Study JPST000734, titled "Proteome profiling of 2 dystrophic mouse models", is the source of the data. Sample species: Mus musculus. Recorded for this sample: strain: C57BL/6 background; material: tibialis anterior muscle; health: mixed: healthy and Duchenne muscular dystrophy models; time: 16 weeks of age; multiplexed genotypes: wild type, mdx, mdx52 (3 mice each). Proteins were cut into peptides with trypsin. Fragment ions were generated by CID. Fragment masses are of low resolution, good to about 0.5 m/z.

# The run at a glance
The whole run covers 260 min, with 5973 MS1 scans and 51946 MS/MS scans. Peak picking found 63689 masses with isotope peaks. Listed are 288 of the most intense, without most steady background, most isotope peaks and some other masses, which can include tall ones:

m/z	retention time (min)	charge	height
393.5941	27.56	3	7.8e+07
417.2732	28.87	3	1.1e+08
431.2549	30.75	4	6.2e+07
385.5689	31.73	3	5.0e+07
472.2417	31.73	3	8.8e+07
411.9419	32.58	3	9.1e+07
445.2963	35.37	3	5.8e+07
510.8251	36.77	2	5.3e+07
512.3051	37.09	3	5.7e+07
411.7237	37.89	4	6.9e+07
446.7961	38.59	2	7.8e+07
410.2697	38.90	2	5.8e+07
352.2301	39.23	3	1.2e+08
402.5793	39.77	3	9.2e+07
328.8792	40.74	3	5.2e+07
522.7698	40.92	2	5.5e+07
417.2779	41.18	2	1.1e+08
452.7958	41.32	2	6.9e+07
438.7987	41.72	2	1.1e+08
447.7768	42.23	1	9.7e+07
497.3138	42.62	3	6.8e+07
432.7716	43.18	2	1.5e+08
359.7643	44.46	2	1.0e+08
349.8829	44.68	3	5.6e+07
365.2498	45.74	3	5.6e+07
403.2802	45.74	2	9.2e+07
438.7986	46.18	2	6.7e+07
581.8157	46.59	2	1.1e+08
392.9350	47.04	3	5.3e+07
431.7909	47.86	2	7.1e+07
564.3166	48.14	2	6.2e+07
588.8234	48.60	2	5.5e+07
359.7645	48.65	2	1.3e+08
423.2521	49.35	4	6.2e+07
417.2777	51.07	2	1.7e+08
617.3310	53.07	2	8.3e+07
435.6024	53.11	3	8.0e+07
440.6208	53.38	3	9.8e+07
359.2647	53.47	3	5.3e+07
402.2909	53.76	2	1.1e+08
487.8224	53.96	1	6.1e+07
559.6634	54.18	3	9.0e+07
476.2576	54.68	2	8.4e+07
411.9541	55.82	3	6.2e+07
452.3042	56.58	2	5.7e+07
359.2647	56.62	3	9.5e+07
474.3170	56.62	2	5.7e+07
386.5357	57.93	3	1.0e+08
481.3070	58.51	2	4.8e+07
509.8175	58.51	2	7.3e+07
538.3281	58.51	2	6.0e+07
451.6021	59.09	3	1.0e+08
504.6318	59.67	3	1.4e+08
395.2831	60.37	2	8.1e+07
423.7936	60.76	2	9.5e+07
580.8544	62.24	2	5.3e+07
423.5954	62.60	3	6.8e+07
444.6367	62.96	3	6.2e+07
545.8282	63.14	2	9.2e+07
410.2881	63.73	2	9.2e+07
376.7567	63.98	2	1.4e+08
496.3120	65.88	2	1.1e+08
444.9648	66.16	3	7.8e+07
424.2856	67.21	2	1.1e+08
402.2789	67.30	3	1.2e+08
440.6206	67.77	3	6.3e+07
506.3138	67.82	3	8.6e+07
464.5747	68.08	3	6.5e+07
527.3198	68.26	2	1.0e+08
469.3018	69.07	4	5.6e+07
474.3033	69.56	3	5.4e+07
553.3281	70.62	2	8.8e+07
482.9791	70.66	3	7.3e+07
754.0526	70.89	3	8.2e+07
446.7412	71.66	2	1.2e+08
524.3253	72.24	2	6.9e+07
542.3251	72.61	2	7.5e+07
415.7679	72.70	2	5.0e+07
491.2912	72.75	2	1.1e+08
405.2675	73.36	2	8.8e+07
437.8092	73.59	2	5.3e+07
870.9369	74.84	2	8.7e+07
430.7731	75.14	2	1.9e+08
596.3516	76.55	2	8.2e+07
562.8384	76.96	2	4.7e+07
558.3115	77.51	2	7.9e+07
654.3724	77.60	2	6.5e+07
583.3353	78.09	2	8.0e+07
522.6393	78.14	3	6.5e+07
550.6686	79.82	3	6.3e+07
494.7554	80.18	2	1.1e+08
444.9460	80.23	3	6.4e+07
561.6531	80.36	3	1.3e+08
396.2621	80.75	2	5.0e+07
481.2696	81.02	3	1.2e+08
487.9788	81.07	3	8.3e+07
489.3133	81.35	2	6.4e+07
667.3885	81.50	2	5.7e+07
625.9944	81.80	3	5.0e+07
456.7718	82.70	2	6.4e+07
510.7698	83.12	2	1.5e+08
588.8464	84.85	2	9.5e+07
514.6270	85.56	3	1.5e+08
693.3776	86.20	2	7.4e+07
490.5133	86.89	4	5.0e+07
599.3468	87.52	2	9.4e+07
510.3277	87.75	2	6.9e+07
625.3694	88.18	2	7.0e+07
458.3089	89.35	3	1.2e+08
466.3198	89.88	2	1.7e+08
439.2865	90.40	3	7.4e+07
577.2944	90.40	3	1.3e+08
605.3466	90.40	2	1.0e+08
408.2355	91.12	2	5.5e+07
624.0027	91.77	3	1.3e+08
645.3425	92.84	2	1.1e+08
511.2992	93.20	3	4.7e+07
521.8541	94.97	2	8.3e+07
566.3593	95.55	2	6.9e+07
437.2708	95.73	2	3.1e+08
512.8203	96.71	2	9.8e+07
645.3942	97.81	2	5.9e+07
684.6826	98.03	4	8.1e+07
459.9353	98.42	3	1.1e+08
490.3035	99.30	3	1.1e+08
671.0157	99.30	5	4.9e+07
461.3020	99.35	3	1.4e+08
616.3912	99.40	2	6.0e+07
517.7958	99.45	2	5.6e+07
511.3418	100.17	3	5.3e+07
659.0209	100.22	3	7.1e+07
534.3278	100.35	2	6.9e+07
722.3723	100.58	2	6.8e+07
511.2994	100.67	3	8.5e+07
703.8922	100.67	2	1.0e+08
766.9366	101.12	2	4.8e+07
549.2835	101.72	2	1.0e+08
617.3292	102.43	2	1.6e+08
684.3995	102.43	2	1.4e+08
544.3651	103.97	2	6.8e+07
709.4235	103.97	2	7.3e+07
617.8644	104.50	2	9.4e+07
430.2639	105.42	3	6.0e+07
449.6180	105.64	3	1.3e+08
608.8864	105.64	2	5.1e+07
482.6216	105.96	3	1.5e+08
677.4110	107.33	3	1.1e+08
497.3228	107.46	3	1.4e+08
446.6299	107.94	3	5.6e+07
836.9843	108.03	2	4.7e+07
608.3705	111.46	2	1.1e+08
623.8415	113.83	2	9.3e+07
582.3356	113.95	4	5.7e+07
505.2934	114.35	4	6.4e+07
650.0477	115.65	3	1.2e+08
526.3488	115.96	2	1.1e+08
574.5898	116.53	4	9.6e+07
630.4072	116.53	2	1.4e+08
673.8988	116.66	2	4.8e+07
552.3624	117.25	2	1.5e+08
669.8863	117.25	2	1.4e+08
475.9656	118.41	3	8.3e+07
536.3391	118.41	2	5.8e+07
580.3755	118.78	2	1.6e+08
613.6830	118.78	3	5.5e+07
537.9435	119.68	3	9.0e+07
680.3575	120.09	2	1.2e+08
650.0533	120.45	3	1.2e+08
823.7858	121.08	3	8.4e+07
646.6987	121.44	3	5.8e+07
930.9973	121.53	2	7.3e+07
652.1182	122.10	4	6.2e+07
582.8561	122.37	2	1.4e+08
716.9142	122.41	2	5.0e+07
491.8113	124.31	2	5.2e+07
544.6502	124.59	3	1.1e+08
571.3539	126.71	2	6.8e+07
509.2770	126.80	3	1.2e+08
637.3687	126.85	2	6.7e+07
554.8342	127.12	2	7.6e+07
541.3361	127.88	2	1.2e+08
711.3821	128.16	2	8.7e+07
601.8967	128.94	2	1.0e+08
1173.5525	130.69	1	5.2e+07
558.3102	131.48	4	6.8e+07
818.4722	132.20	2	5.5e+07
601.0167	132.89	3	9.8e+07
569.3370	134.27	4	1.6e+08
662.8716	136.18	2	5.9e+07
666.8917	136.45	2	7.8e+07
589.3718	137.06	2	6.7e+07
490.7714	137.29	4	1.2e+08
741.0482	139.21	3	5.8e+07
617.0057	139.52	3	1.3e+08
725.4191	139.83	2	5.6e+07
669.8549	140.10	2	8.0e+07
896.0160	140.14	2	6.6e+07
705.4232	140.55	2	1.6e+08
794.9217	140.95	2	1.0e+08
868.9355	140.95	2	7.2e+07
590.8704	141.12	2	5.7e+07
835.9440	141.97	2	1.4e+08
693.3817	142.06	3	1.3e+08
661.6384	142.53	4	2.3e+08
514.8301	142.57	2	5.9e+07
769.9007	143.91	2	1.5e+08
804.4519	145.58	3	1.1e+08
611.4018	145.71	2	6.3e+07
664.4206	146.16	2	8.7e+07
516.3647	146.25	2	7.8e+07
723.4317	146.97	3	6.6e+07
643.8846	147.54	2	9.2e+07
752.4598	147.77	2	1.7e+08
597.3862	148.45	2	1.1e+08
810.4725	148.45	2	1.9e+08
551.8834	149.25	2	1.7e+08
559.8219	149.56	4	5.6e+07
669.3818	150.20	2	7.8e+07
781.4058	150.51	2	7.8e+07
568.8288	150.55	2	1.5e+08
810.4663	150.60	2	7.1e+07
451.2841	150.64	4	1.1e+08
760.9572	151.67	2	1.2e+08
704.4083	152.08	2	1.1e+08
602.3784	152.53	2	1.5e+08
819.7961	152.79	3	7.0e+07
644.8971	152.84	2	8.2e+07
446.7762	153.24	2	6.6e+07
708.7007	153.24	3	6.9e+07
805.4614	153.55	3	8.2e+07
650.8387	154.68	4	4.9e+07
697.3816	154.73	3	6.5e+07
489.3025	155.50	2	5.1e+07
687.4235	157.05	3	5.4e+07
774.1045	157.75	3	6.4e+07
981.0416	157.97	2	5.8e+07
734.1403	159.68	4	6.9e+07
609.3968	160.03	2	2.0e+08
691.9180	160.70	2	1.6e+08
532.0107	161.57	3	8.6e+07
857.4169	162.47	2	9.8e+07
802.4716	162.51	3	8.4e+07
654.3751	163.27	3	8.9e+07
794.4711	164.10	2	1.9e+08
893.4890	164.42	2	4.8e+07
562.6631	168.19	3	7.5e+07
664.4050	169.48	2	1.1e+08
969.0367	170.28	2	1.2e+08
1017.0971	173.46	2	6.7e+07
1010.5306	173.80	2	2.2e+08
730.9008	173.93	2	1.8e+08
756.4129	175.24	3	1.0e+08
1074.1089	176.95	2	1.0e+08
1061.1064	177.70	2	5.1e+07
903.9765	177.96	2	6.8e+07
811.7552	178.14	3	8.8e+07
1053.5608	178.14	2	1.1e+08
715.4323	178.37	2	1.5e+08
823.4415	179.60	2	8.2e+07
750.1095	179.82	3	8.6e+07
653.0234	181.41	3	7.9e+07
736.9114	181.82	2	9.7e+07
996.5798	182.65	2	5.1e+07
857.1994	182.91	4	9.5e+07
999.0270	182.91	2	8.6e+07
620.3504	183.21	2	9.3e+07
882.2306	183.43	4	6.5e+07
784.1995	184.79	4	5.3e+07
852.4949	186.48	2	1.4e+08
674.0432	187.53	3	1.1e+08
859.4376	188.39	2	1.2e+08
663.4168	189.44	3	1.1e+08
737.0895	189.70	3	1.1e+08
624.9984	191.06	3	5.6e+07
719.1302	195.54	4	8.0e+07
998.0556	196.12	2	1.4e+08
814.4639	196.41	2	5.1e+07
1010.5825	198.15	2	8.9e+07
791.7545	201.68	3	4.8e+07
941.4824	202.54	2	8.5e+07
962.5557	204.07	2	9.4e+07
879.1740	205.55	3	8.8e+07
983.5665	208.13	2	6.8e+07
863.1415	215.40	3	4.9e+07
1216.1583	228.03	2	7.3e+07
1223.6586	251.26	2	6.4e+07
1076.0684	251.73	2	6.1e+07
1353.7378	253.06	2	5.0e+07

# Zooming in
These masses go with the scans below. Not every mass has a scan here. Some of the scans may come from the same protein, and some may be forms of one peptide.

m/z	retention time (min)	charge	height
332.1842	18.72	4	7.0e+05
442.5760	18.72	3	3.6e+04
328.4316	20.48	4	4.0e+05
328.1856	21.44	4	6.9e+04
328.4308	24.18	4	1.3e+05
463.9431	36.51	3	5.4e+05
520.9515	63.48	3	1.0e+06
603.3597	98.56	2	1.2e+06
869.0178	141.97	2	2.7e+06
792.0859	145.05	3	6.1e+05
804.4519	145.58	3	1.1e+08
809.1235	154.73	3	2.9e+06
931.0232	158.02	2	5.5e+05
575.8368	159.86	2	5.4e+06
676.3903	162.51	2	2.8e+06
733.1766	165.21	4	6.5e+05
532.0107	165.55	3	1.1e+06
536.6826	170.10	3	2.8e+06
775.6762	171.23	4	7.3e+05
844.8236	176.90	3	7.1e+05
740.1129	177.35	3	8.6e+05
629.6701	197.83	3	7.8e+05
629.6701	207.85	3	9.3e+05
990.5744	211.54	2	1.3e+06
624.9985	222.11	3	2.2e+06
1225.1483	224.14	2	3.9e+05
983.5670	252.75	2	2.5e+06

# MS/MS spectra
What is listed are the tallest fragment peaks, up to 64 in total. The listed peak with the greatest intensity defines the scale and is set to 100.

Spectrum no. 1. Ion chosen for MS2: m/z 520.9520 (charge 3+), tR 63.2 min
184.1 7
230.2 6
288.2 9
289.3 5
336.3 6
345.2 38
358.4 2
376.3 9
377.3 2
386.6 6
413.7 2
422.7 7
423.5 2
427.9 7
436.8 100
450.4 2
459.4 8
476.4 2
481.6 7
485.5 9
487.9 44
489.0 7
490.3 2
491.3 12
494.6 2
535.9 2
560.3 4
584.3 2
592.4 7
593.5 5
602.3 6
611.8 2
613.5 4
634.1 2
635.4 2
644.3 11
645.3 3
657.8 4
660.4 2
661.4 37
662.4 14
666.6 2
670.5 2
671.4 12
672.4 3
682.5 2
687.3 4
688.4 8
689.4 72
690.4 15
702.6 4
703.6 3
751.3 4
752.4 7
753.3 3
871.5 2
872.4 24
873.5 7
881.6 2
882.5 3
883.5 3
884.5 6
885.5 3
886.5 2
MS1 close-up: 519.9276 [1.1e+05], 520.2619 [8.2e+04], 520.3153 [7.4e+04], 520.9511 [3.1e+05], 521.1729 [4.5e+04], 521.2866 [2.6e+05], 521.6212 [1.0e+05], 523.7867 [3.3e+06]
Interpretation: (tmt)-HGGYK(succ)PTDK(tmt)
P(correct): 0.90
Source protein: Creatine kinase M-type (Ckm, P07310)
Peaks accounted for:
- y4++, 345.2
- y1, 376.3
- y1 iso1, 377.3
- b5++, 436.8
- y5++, 459.4
- b6++, 485.5
- y2, 491.3
- b7++, 535.9
- y3, 592.4
- b4, 644.3
- b4 iso1, 645.3
- y4-H2O, 671.4
- y4, 689.4
- y4 iso1, 690.4
- b5, 872.4
- b5 iso1, 873.5

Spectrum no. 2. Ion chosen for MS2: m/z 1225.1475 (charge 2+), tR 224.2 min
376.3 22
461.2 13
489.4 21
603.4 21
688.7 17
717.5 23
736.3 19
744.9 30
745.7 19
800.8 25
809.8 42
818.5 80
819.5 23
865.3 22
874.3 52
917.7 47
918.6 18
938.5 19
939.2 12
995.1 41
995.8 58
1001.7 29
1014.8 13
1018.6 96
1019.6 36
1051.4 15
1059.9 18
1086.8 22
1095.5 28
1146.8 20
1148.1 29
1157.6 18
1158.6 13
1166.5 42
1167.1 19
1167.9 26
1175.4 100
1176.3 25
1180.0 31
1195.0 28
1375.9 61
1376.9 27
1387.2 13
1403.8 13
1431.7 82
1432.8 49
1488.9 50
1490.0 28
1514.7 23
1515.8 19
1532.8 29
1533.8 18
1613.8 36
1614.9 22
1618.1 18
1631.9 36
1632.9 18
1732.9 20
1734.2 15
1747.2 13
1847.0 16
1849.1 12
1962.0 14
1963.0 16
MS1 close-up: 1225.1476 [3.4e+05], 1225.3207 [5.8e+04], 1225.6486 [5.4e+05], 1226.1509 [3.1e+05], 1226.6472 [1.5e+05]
Interpretation: (tmt)-C(cam)AELEEELK(succ)TVTNNLK(tmt)
P(correct): 0.90
Source protein: Tropomyosin alpha-1 chain (Tpm1, P58771)
Peaks accounted for:
- y1, 376.3
- b2, 461.2
- y2, 489.4
- y3, 603.4
- y4, 717.5
- y10++, 744.9
- y11++, 809.8
- y5, 818.5
- y5 iso1, 819.5
- y12++, 874.3
- y6, 917.7
- y6 iso1, 918.6
- y14++, 995.1
- y7-NH3, 1001.7
- y7, 1018.6
- y7 iso1, 1019.6
- b9, 1431.7
- b9 iso1, 1432.8
- y10, 1488.9
- y10 iso1, 1490.0
- b10-H2O, 1514.7
- b10, 1532.8
- b10 iso1, 1533.8
- b11-H2O, 1613.8
- b11-H2O iso1, 1614.9
- y11, 1618.1
- b11, 1631.9
- b11 iso1, 1632.9
- b12, 1732.9
- b13, 1847.0

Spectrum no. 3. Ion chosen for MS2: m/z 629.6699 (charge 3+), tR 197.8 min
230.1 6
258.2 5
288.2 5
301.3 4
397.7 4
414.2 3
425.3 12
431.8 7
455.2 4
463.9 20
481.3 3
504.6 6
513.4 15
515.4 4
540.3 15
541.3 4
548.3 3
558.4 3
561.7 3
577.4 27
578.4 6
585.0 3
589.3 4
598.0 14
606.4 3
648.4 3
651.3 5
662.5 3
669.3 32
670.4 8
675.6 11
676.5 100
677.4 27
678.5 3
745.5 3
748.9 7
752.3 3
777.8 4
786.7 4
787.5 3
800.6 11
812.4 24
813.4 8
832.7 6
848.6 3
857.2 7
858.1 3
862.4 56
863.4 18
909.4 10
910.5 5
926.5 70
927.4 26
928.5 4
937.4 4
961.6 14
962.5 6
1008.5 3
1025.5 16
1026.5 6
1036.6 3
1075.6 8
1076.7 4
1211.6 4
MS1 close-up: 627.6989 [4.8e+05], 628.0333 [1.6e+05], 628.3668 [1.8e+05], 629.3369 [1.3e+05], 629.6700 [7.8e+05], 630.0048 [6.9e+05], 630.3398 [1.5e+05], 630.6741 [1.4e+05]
Interpretation: (tmt)-SFLVWVNE(me)EDHLR
P(correct): 0.85
Lower-ranked matches: other 0.15
Source protein: Creatine kinase M-type (Ckm, P07310)
Peaks accounted for:
- y2, 288.2
- y3, 425.3
- y7++, 463.9
- y8++, 513.4
- y4, 540.3
- y4 iso1, 541.3
- b3, 577.4
- b3 iso1, 578.4
- y9++, 606.4
- a4, 648.4
- y5-H2O, 651.3
- y5, 669.3
- y5 iso1, 670.4
- b4, 676.5
- b4 iso1, 677.4
- b11++, 800.6
- y6, 812.4
- y6 iso1, 813.4
- b5, 862.4
- b5 iso1, 863.4
- y7-NH3, 909.4
- y7-NH3 iso1, 910.5
- y7, 926.5
- y7 iso1, 927.4
- b6, 961.6
- b6 iso1, 962.5
- y8-NH3, 1008.5
- y8, 1025.5
- y8 iso1, 1026.5
- b7, 1075.6
- b7 iso1, 1076.7
- y9, 1211.6

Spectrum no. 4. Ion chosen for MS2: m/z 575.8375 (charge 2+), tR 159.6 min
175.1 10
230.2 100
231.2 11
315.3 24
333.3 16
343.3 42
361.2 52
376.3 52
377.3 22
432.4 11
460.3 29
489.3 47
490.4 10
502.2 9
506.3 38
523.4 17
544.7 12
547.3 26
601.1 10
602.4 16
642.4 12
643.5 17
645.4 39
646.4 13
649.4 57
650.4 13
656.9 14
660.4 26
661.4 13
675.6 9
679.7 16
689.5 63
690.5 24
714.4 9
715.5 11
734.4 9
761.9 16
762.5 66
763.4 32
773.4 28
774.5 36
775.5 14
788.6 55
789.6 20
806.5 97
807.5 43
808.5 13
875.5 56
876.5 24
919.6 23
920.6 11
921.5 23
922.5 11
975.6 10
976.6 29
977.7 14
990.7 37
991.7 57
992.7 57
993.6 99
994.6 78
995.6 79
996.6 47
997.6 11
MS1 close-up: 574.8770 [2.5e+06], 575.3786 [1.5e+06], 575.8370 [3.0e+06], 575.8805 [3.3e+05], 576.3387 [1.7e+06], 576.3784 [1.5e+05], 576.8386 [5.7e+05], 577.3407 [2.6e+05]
Interpretation: (tmt)-FEE(me)ILTR
P(correct): 0.40
Lower-ranked matches: other 0.60
Source protein: Creatine kinase M-type (Ckm, P07310), if the peptide is right
Peaks accounted for:
- y1, 175.1
- b1, 377.3
- b2, 506.3
- y5, 645.4
- y5 iso1, 646.4
- b3, 649.4
- b3 iso1, 650.4
- a4, 734.4
- b4, 762.5
- b4 iso1, 763.4
- y6, 774.5
- y6 iso1, 775.5
- b5, 875.5
- b5 iso1, 876.5
- b6, 976.6
- b6 iso1, 977.7

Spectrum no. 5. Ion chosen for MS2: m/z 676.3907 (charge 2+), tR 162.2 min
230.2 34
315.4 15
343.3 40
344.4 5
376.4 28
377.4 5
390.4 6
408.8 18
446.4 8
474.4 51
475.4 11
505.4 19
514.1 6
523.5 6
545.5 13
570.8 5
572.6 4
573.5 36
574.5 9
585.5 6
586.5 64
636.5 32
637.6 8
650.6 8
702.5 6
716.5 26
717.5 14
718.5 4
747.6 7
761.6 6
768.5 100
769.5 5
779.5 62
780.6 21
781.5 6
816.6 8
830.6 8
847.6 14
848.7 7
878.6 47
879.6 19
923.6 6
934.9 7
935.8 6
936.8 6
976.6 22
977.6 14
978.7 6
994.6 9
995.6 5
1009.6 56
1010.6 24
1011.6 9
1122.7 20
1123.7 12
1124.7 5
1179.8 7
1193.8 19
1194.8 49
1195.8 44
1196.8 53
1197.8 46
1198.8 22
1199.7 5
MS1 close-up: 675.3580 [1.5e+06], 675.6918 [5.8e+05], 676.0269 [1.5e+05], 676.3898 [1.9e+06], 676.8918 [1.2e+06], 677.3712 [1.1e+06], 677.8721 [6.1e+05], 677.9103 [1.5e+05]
Interpretation: (tmt)-LMVE(me)MEK(tmt)
P(correct): 0.90
Source protein: Creatine kinase M-type (Ckm, P07310)
Peaks accounted for:
- a1, 315.4
- b1, 343.3
- y1, 376.4
- y1 iso1, 377.4
- y4++, 390.4
- a2, 446.4
- b2, 474.4
- b2 iso1, 475.4
- y2, 505.4
- a3, 545.5
- b3, 573.5
- b3 iso1, 574.5
- y3, 636.5
- y3 iso1, 637.6
- b4, 716.5
- b4 iso1, 717.5
- y4-H2O, 761.6
- y4, 779.5
- y4 iso1, 780.6
- b5, 847.6
- b5 iso1, 848.7
- y5, 878.6
- y5 iso1, 879.6
- b6, 976.6
- b6 iso1, 977.6
- y6, 1009.6
- y6 iso1, 1010.6

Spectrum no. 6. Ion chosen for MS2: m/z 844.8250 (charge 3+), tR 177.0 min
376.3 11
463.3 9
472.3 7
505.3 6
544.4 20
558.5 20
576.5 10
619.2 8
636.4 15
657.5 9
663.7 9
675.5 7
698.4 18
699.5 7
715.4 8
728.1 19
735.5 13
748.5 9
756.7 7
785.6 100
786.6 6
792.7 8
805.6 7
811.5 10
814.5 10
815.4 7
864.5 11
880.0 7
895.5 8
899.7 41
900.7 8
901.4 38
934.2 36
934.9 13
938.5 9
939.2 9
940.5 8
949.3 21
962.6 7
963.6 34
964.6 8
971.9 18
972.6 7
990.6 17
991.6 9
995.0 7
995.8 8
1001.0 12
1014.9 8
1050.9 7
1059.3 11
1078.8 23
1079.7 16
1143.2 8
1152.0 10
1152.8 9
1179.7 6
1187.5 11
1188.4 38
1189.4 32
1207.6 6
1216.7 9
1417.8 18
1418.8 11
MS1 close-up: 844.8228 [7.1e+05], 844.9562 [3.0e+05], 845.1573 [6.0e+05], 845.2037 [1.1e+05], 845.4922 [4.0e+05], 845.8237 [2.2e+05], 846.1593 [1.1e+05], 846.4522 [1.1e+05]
Interpretation: (tmt)-SVQITK(tmt)PLEDVEVMEK(tmt)
P(correct): 0.99
Source protein: non-specific serine/threonine protein kinase (Obscn, J9JIB2)
Peaks accounted for:
- y1, 376.3
- y2, 505.3
- b3, 544.4
- b6++, 558.5
- y3, 636.4
- b4, 657.5
- b8++, 663.7
- b9++, 728.1
- y4, 735.5
- b10++, 785.6
- y5, 864.5
- b12++, 899.7
- y12++, 938.5
- b13++, 949.3
- y6, 963.6
- y6 iso1, 964.6
- b14++, 1014.9
- y14++, 1059.3
- y8, 1207.6
- y10, 1417.8
- y10 iso1, 1418.8

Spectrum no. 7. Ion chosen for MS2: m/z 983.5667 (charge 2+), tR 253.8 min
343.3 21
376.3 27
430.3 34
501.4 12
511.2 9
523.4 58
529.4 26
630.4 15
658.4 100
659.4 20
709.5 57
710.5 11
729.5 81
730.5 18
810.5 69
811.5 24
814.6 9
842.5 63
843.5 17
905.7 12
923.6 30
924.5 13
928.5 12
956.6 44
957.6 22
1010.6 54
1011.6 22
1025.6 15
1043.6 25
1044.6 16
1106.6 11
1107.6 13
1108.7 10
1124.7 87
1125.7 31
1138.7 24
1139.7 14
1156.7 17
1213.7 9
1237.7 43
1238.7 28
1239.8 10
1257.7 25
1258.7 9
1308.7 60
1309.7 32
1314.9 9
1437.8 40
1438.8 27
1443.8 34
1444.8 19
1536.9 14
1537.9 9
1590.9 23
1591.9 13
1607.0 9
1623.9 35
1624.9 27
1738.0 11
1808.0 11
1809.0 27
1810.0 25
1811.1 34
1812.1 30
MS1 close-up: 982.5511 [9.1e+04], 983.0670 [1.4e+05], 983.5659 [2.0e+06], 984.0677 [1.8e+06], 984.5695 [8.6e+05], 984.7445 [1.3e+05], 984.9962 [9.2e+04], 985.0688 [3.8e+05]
Interpretation: (tmt)-LSVEALNSLTGEFK(tmt)
P(correct): 0.99
Source protein: Creatine kinase M-type (Ckm, P07310)
Peaks accounted for:
- b1, 343.3
- y1, 376.3
- b2, 430.3
- a3, 501.4
- y2, 523.4
- b3, 529.4
- a4, 630.4
- b4, 658.4
- b4 iso1, 659.4
- y4, 709.5
- y4 iso1, 710.5
- b5, 729.5
- b5 iso1, 730.5
- y5, 810.5
- y5 iso1, 811.5
- a6, 814.6
- b6, 842.5
- b6 iso1, 843.5
- y6, 923.6
- y6 iso1, 924.5
- b7, 956.6
- b7 iso1, 957.6
- y7, 1010.6
- y7 iso1, 1011.6
- b8-H2O, 1025.6
- b8, 1043.6
- b8 iso1, 1044.6
- y8-H2O, 1106.6
- y8-NH3, 1107.6
- y8-NH3 iso1, 1108.7
- y8, 1124.7
- y8 iso1, 1125.7
- b9-H2O, 1138.7
- b9, 1156.7
- y9, 1237.7
- y9 iso1, 1238.7
- b10, 1257.7
- b10 iso1, 1258.7
- y10, 1308.7
- y10 iso1, 1309.7
- b11, 1314.9
- y11, 1437.8
- y11 iso1, 1438.8
- b12, 1443.8
- b12 iso1, 1444.8
- y12, 1536.9
- y12 iso1, 1537.9
- b13, 1590.9
- b13 iso1, 1591.9
- y13, 1623.9
- y13 iso1, 1624.9

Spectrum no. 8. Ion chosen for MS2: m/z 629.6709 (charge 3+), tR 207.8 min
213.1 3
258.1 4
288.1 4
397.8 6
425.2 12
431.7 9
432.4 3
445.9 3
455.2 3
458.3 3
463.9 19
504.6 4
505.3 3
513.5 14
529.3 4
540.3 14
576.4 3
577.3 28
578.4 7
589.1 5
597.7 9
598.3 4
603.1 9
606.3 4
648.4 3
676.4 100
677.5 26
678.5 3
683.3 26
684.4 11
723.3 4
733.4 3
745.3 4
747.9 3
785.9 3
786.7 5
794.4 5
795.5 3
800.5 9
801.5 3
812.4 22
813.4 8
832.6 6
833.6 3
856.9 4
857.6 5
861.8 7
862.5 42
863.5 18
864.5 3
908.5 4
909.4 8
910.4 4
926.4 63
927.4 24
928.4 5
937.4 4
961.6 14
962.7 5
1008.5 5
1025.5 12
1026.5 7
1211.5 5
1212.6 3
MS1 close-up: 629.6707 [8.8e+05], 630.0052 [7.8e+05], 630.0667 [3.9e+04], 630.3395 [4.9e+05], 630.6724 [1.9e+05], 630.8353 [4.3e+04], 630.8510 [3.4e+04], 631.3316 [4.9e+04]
The same precursor as scan 3, but 10 min later. A modification may sit on another residue here, which would move the fragments between the two sites. Recurring here: scan 3's y4, y6, y7, y7++, y8, y8++, y9 and y9++.
Interpretation: (tmt)-SFLVWVNEE(me)DHLR
P(correct): 0.85
Lower-ranked matches: other 0.15
Source protein: Creatine kinase M-type (Ckm, P07310)
Peaks accounted for:
- y3++, 213.1
- y2, 288.1
- y3, 425.2
- b5++ or y10-H2O+++, 431.7
- y7++, 463.9
- y8++, 513.5
- b7-H2O++, 529.3
- y4, 540.3
- b3, 577.3
- b3 iso1, 578.4
- b8++, 603.1
- y9++, 606.3
- a4, 648.4
- b4, 676.4
- b4 iso1, 677.5
- y5, 683.3
- y5 iso1, 684.4
- y12++, 785.9
- y6-H2O, 794.4
- y6-H2O iso1, 795.5
- b11++, 800.5
- y6, 812.4
- y6 iso1, 813.4
- b12++, 856.9
- b5, 862.5
- b5 iso1, 863.5
- y7-NH3, 909.4
- y7-NH3 iso1, 910.4
- y7, 926.4
- y7 iso1, 927.4
- b6, 961.6
- b6 iso1, 962.7
- y8, 1025.5
- y8 iso1, 1026.5
- y9, 1211.5
- y9 iso1, 1212.6

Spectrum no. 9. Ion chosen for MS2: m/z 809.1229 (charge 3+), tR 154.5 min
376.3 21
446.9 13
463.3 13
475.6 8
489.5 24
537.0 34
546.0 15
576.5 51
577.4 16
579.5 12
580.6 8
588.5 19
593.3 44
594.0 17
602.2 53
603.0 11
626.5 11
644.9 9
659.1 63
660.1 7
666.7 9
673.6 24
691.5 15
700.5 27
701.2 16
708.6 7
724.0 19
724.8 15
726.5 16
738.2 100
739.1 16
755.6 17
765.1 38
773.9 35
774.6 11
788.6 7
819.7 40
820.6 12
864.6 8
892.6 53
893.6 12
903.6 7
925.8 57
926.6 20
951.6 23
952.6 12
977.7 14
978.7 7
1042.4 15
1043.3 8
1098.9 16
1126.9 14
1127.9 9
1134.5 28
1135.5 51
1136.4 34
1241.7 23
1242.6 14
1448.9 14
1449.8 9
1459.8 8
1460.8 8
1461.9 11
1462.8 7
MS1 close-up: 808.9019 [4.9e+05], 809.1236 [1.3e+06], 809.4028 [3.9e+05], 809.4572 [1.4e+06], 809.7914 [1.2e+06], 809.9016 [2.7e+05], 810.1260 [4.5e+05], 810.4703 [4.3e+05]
Interpretation: (tmt)-LNYK(tmt)PQE(me)EYPDLSK(tmt)
P(correct): 0.50
Lower-ranked matches: (tmt)-LNYK(tmt)PQEE(me)YPDLSK(tmt) 0.40
The site of the modification is ambiguous.
Source protein: Creatine kinase M-type (Ckm, P07310)
Peaks accounted for (best match):
- y1, 376.3
- y2, 463.3
- b4++, 489.5
- y3, 576.5
- y3 iso1, 577.4
- b6++, 602.2
- b7++, 673.6
- y4, 691.5
- b8++, 738.2
- y5, 788.6
- b9++, 819.7
- y11++, 903.6
- b11++, 925.8
- y6, 951.6
- y6 iso1, 952.6
- b4, 977.7
- b4 iso1, 978.7
- y13++, 1042.4
- y10, 1448.9
- y10 iso1, 1449.8

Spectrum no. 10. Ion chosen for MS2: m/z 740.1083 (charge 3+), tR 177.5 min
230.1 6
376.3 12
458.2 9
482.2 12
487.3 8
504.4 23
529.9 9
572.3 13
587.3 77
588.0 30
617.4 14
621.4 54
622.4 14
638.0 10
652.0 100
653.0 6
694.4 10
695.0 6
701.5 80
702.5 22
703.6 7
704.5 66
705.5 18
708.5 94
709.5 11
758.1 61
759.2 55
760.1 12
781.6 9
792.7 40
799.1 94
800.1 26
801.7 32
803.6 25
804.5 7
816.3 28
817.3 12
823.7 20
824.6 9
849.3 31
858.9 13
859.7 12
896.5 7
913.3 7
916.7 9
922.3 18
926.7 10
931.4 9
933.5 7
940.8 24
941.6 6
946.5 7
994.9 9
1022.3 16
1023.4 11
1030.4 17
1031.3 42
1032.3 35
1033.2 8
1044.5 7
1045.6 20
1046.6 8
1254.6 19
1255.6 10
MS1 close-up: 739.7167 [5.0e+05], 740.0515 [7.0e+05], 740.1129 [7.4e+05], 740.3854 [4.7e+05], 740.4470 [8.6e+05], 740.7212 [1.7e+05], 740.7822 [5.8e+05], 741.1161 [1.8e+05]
Interpretation: not identified

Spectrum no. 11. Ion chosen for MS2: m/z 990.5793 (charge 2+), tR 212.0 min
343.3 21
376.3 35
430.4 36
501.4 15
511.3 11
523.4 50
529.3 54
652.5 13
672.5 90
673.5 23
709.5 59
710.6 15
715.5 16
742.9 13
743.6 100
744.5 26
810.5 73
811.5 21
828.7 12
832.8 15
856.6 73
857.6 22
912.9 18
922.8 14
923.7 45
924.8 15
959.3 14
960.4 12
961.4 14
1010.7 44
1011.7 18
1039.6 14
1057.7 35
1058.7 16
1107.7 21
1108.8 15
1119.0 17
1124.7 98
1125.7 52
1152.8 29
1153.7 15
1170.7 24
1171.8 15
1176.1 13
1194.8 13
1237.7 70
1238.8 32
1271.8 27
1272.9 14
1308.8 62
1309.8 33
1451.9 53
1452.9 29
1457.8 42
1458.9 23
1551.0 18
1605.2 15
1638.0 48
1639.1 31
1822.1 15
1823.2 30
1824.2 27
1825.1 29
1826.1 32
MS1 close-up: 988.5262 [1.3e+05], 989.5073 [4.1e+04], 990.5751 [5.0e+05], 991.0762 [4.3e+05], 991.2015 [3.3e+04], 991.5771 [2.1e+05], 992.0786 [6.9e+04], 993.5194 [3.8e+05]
Relative to scan 7, this peptide measures about 14.03 Da heavier. Shared peaks include scan 7's y2, y4, y5, y6, y7, y8, y9 and y10. Moved by the same mass: scan 7's b4 to 672.5, b5 to 743.6, b6 to 856.6, b8 to 1057.7, b9 to 1170.7.
Interpretation: (tmt)-LSVE(me)ALNSLTGEFK(tmt)
P(correct): 0.90
Source protein: Creatine kinase M-type (Ckm, P07310)
Peaks accounted for:
- b1, 343.3
- y1, 376.3
- b2, 430.4
- a3, 501.4
- b3-H2O, 511.3
- y2, 523.4
- b3, 529.3
- y3, 652.5
- b4, 672.5
- b4 iso1, 673.5
- y4, 709.5
- y4 iso1, 710.6
- a5, 715.5
- b5, 743.6
- b5 iso1, 744.5
- y5, 810.5
- y5 iso1, 811.5
- a6, 828.7
- b6, 856.6
- b6 iso1, 857.6
- y6, 923.7
- y6 iso1, 924.8
- y7, 1010.7
- y7 iso1, 1011.7
- b8-H2O, 1039.6
- b8, 1057.7
- b8 iso1, 1058.7
- y8-NH3, 1107.7
- y8-NH3 iso1, 1108.8
- y8, 1124.7
- y8 iso1, 1125.7
- b9-H2O, 1152.8
- b9, 1170.7
- b9 iso1, 1171.8
- y9, 1237.7
- y9 iso1, 1238.8
- b10, 1271.8
- b10 iso1, 1272.9
- y10, 1308.8
- y10 iso1, 1309.8
- y11, 1451.9
- y11 iso1, 1452.9
- b12, 1457.8
- b12 iso1, 1458.9
- y12, 1551.0
- y13, 1638.0
- y13 iso1, 1639.1

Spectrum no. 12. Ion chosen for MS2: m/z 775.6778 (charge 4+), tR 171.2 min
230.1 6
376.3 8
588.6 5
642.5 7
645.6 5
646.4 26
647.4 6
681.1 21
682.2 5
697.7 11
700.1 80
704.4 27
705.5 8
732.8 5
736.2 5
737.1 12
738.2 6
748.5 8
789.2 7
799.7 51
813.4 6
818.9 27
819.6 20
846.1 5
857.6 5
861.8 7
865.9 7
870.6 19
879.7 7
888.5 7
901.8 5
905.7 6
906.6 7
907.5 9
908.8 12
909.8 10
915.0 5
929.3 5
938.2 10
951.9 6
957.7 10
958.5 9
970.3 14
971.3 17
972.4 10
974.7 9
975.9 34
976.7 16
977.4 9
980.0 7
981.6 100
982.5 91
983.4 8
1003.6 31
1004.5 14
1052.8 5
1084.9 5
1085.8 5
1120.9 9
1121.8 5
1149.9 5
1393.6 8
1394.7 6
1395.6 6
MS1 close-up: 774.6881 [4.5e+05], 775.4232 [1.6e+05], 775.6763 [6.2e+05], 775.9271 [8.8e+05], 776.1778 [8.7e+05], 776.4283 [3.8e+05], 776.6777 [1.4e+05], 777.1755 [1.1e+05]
Interpretation: (tmt)-GTE(me)DELDK(tmt)YSEALK(tmt)DAQEK(tmt)
P(correct): 0.60
Lower-ranked matches: (tmt)-GTED(me)ELDK(tmt)YSEALK(tmt)DAQEK(tmt) 0.15; (tmt)-GTEDE(me)LDK(tmt)YSEALK(tmt)DAQEK(tmt) 0.05; other 0.20
The site of the modification is ambiguous.
Source protein: Tropomyosin alpha-1 chain (Tpm1, P58771) (or a close relative)
Peaks accounted for (best match):
- y1, 376.3
- y7++, 645.6
- b4, 646.4
- b4 iso1, 647.4
- b8++ or y8++, 681.1
- y12+++, 700.1
- y4, 704.4
- y4 iso1, 705.5
- y10++, 789.2
- b15+++, 799.7
- y15+++, 818.9
- y5, 819.6
- b11++ or y11++, 870.6
- b6, 888.5
- b7, 1003.6
- b7 iso1, 1004.5

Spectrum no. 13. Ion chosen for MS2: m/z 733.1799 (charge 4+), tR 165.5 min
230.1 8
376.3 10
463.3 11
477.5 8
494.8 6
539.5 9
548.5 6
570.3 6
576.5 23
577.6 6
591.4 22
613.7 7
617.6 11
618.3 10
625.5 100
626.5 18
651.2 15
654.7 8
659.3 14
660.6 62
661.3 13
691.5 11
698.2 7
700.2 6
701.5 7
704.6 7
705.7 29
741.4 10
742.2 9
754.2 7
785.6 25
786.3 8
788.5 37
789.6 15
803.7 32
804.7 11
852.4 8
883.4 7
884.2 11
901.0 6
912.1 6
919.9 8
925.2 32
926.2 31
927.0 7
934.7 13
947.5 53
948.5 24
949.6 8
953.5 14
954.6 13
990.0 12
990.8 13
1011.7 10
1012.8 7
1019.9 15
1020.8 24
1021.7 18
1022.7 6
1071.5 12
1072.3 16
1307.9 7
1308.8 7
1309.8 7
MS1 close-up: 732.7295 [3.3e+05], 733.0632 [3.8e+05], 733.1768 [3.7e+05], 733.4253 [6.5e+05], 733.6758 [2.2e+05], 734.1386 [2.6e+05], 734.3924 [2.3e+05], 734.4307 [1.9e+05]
Interpretation: (tmt)-FK(tmt)LNYK(tmt)PQE(me)EYPDLSK(tmt)
P(correct): 0.65
Lower-ranked matches: (tmt)-FK(tmt)LNYK(tmt)PQEE(me)YPDLSK(tmt) 0.20; other 0.15
The site of the modification is ambiguous.
Source protein: Creatine kinase M-type (Ckm, P07310)
Peaks accounted for (best match):
- y1, 376.3
- y2, 463.3
- y3, 576.5
- y3 iso1, 577.6
- b9+++, 617.6
- b10+++, 660.6
- y4, 691.5
- b6++ or b12-H2O+++, 741.4
- b13+++, 785.6
- y5, 788.5
- y5 iso1, 789.6
- b9++, 925.2
- b10++, 990.0
- b11++, 1071.5

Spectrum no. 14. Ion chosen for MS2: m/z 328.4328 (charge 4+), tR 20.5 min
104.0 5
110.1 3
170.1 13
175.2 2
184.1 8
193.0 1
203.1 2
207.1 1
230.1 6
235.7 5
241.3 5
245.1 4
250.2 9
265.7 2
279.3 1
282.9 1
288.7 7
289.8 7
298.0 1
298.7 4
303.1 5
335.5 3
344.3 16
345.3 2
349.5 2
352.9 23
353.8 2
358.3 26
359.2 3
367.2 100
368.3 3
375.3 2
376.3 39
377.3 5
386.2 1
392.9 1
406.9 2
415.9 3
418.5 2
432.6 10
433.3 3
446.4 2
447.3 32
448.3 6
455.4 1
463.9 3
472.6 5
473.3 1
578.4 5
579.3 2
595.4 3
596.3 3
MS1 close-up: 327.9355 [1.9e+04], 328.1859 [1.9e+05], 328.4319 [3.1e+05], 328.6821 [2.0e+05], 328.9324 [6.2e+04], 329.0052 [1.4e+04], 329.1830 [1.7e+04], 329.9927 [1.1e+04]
Interpretation: (tmt)-HNN(deam)HMAK(tmt)
P(correct): 0.70
Lower-ranked matches: (tmt)-HN(deam)NHMAK(tmt) 0.20
The site of the modification is ambiguous.
Source protein: Creatine kinase M-type (Ckm, P07310) (or a close relative)
Peaks accounted for (best match):
- imm M, 104.0
- imm H, 110.1
- b1 or b4++, 367.2
- y1, 376.3
- y1 iso1, 377.3
- y5++, 415.9
- b5++, 432.6
- y2, 447.3
- y2 iso1, 448.3
- b3, 596.3

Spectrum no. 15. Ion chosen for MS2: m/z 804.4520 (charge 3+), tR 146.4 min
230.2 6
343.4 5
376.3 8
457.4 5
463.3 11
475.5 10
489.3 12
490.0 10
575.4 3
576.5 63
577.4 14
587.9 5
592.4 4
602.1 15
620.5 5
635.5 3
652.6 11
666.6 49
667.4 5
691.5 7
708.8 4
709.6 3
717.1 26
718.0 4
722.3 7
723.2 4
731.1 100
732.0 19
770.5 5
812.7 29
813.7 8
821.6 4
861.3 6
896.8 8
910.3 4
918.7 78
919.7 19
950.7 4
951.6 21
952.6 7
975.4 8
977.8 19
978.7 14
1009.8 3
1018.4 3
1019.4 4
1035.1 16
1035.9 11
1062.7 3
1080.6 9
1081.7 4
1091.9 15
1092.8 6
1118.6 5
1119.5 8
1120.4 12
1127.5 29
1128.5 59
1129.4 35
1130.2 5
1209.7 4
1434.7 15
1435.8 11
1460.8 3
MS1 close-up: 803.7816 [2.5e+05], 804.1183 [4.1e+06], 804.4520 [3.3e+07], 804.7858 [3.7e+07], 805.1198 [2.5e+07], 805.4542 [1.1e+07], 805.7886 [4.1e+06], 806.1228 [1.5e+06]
Interpretation: (tmt)-LNYK(tmt)PQEEYPDLSK(tmt)
P(correct): 0.99
Source protein: Creatine kinase M-type (Ckm, P07310)
Peaks accounted for:
- b1, 343.4
- y1, 376.3
- b2, 457.4
- y2, 463.3
- b4++, 489.3
- y3, 576.5
- y3 iso1, 577.4
- a3, 592.4
- b6++, 602.1
- b3, 620.5
- y12+++, 652.6
- b7++, 666.6
- y4, 691.5
- b8++, 731.1
- y5-H2O, 770.5
- b9++, 812.7
- y11++, 896.8
- b11++, 918.7
- y6, 951.6
- y6 iso1, 952.6
- b4 or y12++, 977.8
- y13++, 1035.1
- y7, 1080.6
- y7 iso1, 1081.7
- y8, 1209.7
- y10, 1434.7
- y10 iso1, 1435.8
- b8, 1460.8

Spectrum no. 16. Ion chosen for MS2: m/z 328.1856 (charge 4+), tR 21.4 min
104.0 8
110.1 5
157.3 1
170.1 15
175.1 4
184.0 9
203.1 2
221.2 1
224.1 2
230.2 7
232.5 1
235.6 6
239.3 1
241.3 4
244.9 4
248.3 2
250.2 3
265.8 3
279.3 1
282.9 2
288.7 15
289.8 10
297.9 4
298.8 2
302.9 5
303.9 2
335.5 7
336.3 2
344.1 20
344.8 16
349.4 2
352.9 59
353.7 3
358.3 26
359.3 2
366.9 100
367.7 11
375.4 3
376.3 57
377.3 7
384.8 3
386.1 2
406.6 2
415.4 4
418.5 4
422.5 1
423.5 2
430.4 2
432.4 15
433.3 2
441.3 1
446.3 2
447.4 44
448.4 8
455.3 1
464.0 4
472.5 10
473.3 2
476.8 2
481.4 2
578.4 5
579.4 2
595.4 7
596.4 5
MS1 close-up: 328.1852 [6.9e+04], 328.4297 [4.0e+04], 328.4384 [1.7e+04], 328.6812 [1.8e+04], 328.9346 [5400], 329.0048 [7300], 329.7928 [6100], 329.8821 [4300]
Interpretation: (tmt)-HNNHMAK(tmt)
P(correct): 0.99
Source protein: Creatine kinase M-type (Ckm, P07310) (or a close relative)
Peaks accounted for:
- imm M, 104.0
- imm H, 110.1
- b1++, 184.0
- b5+++, 288.7
- y4++ or y1-H2O, 358.3
- b4++, 366.9
- y1, 376.3
- y1 iso1, 377.3
- y5++, 415.4
- b5++, 432.4
- y2, 447.4
- y2 iso1, 448.4
- y6++, 472.5
- y3, 578.4
- y3 iso1, 579.4
- b3, 595.4

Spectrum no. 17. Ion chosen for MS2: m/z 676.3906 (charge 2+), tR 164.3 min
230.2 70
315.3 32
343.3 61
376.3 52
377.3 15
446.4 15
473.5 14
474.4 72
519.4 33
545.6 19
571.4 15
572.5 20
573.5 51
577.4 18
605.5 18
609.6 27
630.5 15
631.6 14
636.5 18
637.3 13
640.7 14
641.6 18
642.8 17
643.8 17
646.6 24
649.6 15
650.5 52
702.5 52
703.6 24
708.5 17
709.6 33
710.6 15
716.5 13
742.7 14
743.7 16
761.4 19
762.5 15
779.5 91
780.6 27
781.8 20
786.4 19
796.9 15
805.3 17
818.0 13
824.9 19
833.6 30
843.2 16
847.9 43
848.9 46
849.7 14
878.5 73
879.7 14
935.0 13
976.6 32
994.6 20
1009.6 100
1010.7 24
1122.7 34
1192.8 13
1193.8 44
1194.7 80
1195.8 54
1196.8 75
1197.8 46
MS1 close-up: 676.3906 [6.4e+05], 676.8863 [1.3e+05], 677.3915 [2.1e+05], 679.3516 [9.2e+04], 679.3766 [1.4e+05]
The same precursor as scan 5, but 2 min later. A modification may sit on another residue here, which would move the fragments between the two sites. Shared peaks include that scan's b1, b2, b3, b6, y1, y4, y5 and y6.
Interpretation: (tmt)-LMVEME(me)K(tmt)
P(correct): 0.90
Source protein: Creatine kinase M-type (Ckm, P07310)
Peaks accounted for:
- a1, 315.3
- b1, 343.3
- y1, 376.3
- y1 iso1, 377.3
- a2, 446.4
- b2, 474.4
- y2, 519.4
- a3, 545.6
- b3, 573.5
- y3, 650.5
- b4, 702.5
- b4 iso1, 703.6
- y4, 779.5
- y4 iso1, 780.6
- b5, 833.6
- y5, 878.5
- y5 iso1, 879.7
- b6, 976.6
- y6, 1009.6
- y6 iso1, 1010.7

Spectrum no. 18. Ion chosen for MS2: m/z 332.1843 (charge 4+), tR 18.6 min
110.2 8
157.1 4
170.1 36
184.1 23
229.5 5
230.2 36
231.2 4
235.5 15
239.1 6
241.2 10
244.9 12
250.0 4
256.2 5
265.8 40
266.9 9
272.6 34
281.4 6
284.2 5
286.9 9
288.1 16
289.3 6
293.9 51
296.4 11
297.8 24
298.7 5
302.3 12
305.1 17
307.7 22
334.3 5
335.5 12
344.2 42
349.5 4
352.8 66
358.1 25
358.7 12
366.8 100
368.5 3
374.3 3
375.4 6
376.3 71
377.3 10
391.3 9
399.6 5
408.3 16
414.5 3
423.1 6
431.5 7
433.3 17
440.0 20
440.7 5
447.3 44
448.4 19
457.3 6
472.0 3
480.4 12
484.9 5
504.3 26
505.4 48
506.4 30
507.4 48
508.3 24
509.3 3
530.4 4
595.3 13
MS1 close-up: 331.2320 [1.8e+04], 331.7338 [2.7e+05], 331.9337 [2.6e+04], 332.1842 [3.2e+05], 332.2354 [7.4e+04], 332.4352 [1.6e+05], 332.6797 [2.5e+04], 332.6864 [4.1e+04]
Compared with scan 16, this peptide measures about 15.99 Da heavier. Recurring here: scan 16's b1++, b3, y1 and y2. Moved by the same mass, divided by the ion's charge: scan 16's b5+++ to 293.9, y6++ to 480.4.
Interpretation: (tmt)-HNNHM(ox)AK(tmt)
P(correct): 0.99
Source protein: Creatine kinase M-type (Ckm, P07310) (or a close relative)
Peaks accounted for:
- imm H, 110.2
- b1++, 184.1
- b2++, 241.2
- y4+++ or b4+++, 244.9
- b5+++, 293.9
- y1, 376.3
- y1 iso1, 377.3
- y2, 447.3
- y6++, 480.4
- b3, 595.3

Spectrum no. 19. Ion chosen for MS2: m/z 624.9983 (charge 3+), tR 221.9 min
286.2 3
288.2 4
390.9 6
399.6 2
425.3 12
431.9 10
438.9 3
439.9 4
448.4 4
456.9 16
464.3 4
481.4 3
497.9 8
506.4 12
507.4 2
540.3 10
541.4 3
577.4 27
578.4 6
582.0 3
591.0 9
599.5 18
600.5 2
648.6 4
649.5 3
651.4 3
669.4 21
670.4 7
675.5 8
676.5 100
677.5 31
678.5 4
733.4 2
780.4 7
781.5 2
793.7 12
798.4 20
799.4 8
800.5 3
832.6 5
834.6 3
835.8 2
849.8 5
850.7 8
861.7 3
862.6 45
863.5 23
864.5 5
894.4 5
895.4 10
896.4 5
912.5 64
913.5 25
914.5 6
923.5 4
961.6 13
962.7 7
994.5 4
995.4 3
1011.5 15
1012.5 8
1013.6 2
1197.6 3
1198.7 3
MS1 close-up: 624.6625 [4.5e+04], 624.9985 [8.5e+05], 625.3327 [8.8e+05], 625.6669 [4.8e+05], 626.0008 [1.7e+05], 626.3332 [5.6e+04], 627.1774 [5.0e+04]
Compared with scan 3, the neutral mass is about 14.01 Da lighter. Shared peaks include scan 3's b3, b4, b5, b6, y2, y3, y4 and y5. Shifted by that mass, divided by the ion's charge: that scan's b11++ to 793.7, y6 to 798.4, y7 to 912.5, y7++ to 456.9, y8 to 1011.5.
Interpretation: (tmt)-SFLVWVNEEDHLR
P(correct): 0.99
Source protein: Creatine kinase M-type (Ckm, P07310)
Peaks accounted for:
- y2, 288.2
- y3, 425.3
- b5++, 431.9
- y7++, 456.9
- b2, 464.3
- b6++, 481.4
- y8++, 506.4
- y4, 540.3
- y4 iso1, 541.4
- b3, 577.4
- b3 iso1, 578.4
- y9++, 599.5
- y5-H2O, 651.4
- y5, 669.4
- y5 iso1, 670.4
- b4, 676.5
- b4 iso1, 677.5
- y6-H2O, 780.4
- y6-H2O iso1, 781.5
- b11++, 793.7
- y6, 798.4
- y6 iso1, 799.4
- a5, 834.6
- b5, 862.6
- b5 iso1, 863.5
- y7-H2O, 894.4
- y7-NH3, 895.4
- y7-NH3 iso1, 896.4
- y7, 912.5
- y7 iso1, 913.5
- b6, 961.6
- b6 iso1, 962.7
- y8-NH3, 994.5
- y8-NH3 iso1, 995.4
- y8, 1011.5
- y8 iso1, 1012.5
- y9, 1197.6
- y9 iso1, 1198.7

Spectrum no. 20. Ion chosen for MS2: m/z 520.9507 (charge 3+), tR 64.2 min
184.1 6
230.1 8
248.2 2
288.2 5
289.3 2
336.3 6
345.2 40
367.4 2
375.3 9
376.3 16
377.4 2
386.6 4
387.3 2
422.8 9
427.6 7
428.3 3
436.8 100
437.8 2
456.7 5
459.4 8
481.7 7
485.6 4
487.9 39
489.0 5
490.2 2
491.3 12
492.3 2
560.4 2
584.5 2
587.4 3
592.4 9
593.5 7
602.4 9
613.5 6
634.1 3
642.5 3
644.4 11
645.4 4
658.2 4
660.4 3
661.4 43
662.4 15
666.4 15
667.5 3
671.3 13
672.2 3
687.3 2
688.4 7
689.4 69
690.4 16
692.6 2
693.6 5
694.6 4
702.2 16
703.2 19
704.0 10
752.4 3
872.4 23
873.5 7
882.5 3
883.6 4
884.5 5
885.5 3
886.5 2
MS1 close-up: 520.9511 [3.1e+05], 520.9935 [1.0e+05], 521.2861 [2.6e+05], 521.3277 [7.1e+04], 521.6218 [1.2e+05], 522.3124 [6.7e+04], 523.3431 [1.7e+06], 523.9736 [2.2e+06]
The same precursor as scan 1. The peaks in common include that scan's b5, b5++, y1, y2, y3, y4, y4++ and y5++.
Interpretation: (tmt)-HGGYK(succ)PTDK(tmt)
P(correct): 0.90
Source protein: Creatine kinase M-type (Ckm, P07310)
Peaks accounted for:
- y4++, 345.2
- b1, 367.4
- y1, 376.3
- y1 iso1, 377.4
- b5++, 436.8
- y5++, 459.4
- y2, 491.3
- y2 iso1, 492.3
- y3, 592.4
- b4, 644.4
- b4 iso1, 645.4
- y4, 689.4
- y4 iso1, 690.4
- b5, 872.4
- b5 iso1, 873.5

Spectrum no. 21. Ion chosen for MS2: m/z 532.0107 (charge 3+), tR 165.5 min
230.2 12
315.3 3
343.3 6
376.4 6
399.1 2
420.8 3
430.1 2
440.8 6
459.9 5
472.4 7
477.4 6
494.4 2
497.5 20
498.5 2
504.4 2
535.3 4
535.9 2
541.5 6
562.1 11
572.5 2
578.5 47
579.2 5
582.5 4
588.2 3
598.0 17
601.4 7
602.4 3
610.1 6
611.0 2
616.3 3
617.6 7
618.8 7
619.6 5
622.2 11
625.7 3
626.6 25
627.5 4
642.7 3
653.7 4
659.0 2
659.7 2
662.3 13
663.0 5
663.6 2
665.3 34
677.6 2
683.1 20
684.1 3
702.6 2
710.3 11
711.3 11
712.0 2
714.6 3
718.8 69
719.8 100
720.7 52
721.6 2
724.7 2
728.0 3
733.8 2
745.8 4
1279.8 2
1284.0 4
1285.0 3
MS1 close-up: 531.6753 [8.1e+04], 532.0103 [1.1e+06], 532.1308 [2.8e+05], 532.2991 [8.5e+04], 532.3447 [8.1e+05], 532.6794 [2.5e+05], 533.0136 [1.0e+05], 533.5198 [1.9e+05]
Interpretation: (tmt)-IEEIFK(tmt)K(tmt)
P(correct): 0.90
Source protein: Creatine kinase M-type (Ckm, P07310)
Peaks accounted for:
- a1, 315.3
- b1, 343.3
- y1, 376.4
- b2, 472.4
- y4++, 497.5
- y5++, 562.1
- b3, 601.4
- b3 iso1, 602.4
- b6++, 610.1
- y6++, 626.6
- b4, 714.6
- y2, 733.8

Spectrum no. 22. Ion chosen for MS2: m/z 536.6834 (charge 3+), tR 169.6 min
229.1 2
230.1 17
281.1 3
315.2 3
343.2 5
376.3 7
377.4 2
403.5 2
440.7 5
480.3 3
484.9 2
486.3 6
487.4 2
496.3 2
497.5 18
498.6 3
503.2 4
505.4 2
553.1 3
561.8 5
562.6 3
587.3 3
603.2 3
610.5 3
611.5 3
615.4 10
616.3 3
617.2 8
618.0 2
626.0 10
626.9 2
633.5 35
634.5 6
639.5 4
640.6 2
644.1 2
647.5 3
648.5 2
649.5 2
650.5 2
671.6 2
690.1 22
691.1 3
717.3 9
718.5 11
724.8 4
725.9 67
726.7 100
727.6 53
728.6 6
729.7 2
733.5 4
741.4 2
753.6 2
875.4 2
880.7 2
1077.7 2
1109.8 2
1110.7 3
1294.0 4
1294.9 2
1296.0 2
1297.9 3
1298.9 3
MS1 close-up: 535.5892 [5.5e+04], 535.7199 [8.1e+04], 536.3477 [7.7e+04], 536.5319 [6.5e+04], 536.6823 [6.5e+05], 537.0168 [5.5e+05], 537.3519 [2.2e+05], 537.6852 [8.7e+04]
Compared with scan 21, this peptide measures about 14.02 Da heavier. Shared peaks include scan 21's b1, y1, y2, y4++ and y5++. Moved by the same mass, divided by the ion's charge: that scan's b2 to 486.3, b3 to 615.4, b6++ to 617.2, y6++ to 633.5.
Interpretation: (tmt)-IE(me)EIFK(tmt)K(tmt)
P(correct): 0.90
Source protein: Creatine kinase M-type (Ckm, P07310)
Peaks accounted for:
- a1, 315.2
- b1, 343.2
- y1, 376.3
- y1 iso1, 377.4
- b2, 486.3
- b2 iso1, 487.4
- y4++, 497.5
- y5++, 561.8
- a3, 587.3
- b3, 615.4
- b3 iso1, 616.3
- b6++, 617.2
- y6++, 633.5
- y2, 733.5
- b5, 875.4
- y3, 880.7

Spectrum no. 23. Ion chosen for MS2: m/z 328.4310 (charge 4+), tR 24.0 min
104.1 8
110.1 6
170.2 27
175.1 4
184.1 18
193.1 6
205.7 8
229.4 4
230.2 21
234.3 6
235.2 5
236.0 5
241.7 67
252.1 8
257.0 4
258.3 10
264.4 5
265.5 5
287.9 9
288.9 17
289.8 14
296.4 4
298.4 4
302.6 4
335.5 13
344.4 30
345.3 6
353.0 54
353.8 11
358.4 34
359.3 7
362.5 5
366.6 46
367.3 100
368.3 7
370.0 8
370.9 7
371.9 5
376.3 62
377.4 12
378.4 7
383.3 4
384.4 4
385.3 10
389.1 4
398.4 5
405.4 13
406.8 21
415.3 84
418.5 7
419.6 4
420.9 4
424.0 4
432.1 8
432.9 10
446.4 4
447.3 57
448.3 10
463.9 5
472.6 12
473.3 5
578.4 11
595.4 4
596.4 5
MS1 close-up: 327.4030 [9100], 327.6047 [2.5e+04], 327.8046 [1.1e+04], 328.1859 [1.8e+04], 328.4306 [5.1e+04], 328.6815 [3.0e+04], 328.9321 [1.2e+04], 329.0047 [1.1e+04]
Relative to scan 16, this peptide measures about 0.98 Da heavier. The peaks in common include scan 16's b1++, y1, y2, y3, y5++ and y6++.
Interpretation: (tmt)-HN(deam)NHMAK(tmt)
P(correct): 0.75
Lower-ranked matches: (tmt)-HNN(deam)HMAK(tmt) 0.10
The site of the modification is ambiguous.
Source protein: Creatine kinase M-type (Ckm, P07310) (or a close relative)
Peaks accounted for (best match):
- imm M, 104.1
- imm H, 110.1
- b1++, 184.1
- b2++, 241.7
- y4++, 358.4
- b1 or b4++, 367.3
- y1, 376.3
- y1 iso1, 377.4
- y5++, 415.3
- b5++, 432.9
- y2, 447.3
- y2 iso1, 448.3
- y6++, 472.6
- y3, 578.4
- b3, 596.4

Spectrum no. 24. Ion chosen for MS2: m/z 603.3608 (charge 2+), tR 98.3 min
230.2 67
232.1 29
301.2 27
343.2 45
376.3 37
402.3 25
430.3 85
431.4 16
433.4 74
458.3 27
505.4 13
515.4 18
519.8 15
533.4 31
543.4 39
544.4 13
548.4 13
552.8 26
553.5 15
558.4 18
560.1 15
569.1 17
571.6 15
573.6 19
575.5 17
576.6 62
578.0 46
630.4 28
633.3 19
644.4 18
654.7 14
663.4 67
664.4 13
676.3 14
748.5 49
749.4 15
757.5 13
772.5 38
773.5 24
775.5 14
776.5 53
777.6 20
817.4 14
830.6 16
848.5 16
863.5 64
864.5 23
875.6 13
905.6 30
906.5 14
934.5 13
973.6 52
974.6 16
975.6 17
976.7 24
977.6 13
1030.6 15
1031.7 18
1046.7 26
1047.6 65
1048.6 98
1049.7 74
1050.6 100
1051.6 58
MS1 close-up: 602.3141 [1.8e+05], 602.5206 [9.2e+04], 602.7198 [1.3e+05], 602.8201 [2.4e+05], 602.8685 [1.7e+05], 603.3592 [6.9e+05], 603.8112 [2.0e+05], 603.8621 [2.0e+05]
Interpretation: (tmt)-AELSE(me)GK(tmt)
P(correct): 0.90
Source protein: Tropomyosin alpha-1 chain (Tpm1, P58771)
Peaks accounted for:
- b1, 301.2
- y1, 376.3
- a2, 402.3
- b2, 430.3
- b2 iso1, 431.4
- y2, 433.4
- a3, 515.4
- b3, 543.4
- b3 iso1, 544.4
- y3-H2O, 558.4
- y3, 576.6
- b4, 630.4
- y4, 663.4
- y4 iso1, 664.4
- y5, 776.5
- y5 iso1, 777.6
- b6, 830.6
- y6, 905.6
- y6 iso1, 906.5

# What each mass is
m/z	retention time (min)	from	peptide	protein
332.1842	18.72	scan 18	(tmt)-HNNHM(ox)AK(tmt)	Ckm (or a close relative)
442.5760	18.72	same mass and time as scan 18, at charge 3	(tmt)-HNNHM(ox)AK(tmt)	Ckm (or a close relative)
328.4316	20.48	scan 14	(tmt)-HNN(deam)HMAK(tmt) (site uncertain)	Ckm (or a close relative)
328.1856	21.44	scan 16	(tmt)-HNNHMAK(tmt)	Ckm (or a close relative)
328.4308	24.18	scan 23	(tmt)-HN(deam)NHMAK(tmt) (site uncertain)	Ckm (or a close relative)
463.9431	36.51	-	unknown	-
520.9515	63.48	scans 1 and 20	(tmt)-HGGYK(succ)PTDK(tmt)	Ckm
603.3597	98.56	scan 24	(tmt)-AELSE(me)GK(tmt)	Tpm1
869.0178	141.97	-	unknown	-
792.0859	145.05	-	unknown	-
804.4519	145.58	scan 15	(tmt)-LNYK(tmt)PQEEYPDLSK(tmt)	Ckm
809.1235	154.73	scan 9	(tmt)-LNYK(tmt)PQE(me)EYPDLSK(tmt) (site uncertain)	Ckm
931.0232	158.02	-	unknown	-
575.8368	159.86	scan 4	(tmt)-FEE(me)ILTR (only a guess)	Ckm, if the peptide is right
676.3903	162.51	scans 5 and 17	(tmt)-LMVE(me)MEK(tmt)	Ckm
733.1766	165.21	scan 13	(tmt)-FK(tmt)LNYK(tmt)PQE(me)EYPDLSK(tmt) (site uncertain)	Ckm
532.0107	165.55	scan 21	(tmt)-IEEIFK(tmt)K(tmt)	Ckm
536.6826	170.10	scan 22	(tmt)-IE(me)EIFK(tmt)K(tmt)	Ckm
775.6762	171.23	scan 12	(tmt)-GTE(me)DELDK(tmt)YSEALK(tmt)DAQEK(tmt) (site uncertain)	Tpm1 (or a close relative)
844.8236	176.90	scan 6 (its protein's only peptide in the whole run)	(tmt)-SVQITK(tmt)PLEDVEVMEK(tmt)	Obscn (rests on one peptide)
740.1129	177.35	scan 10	unknown	-
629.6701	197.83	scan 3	(tmt)-SFLVWVNE(me)EDHLR	Ckm
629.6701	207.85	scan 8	(tmt)-SFLVWVNEE(me)DHLR	Ckm
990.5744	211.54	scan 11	(tmt)-LSVE(me)ALNSLTGEFK(tmt)	Ckm
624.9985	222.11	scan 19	(tmt)-SFLVWVNEEDHLR	Ckm
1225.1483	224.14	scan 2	(tmt)-C(cam)AELEEELK(succ)TVTNNLK(tmt)	Tpm1
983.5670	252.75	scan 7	(tmt)-LSVEALNSLTGEFK(tmt)	Ckm

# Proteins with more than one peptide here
- Scans 1, 3, 5, 7, 8, 9, 11, 13, 14, 15, 16, 17, 18, 19, 20, 21, 22 and 23: 8 peptides of Creatine kinase M-type (Ckm, P07310). These scans cover residues 10-32, 97-105, 157-170, 224-236, 260-266 and 359-365 of its 381 residues. 1 of the peptides could also come from a close relative. Scan 4 may belong here too.
- Scans 2, 12 and 24: 3 peptides of Tropomyosin alpha-1 chain (Tpm1, P58771). These scans cover residues 52-70 and 183-205 of its 284 residues. 1 of the peptides could also come from a close relative.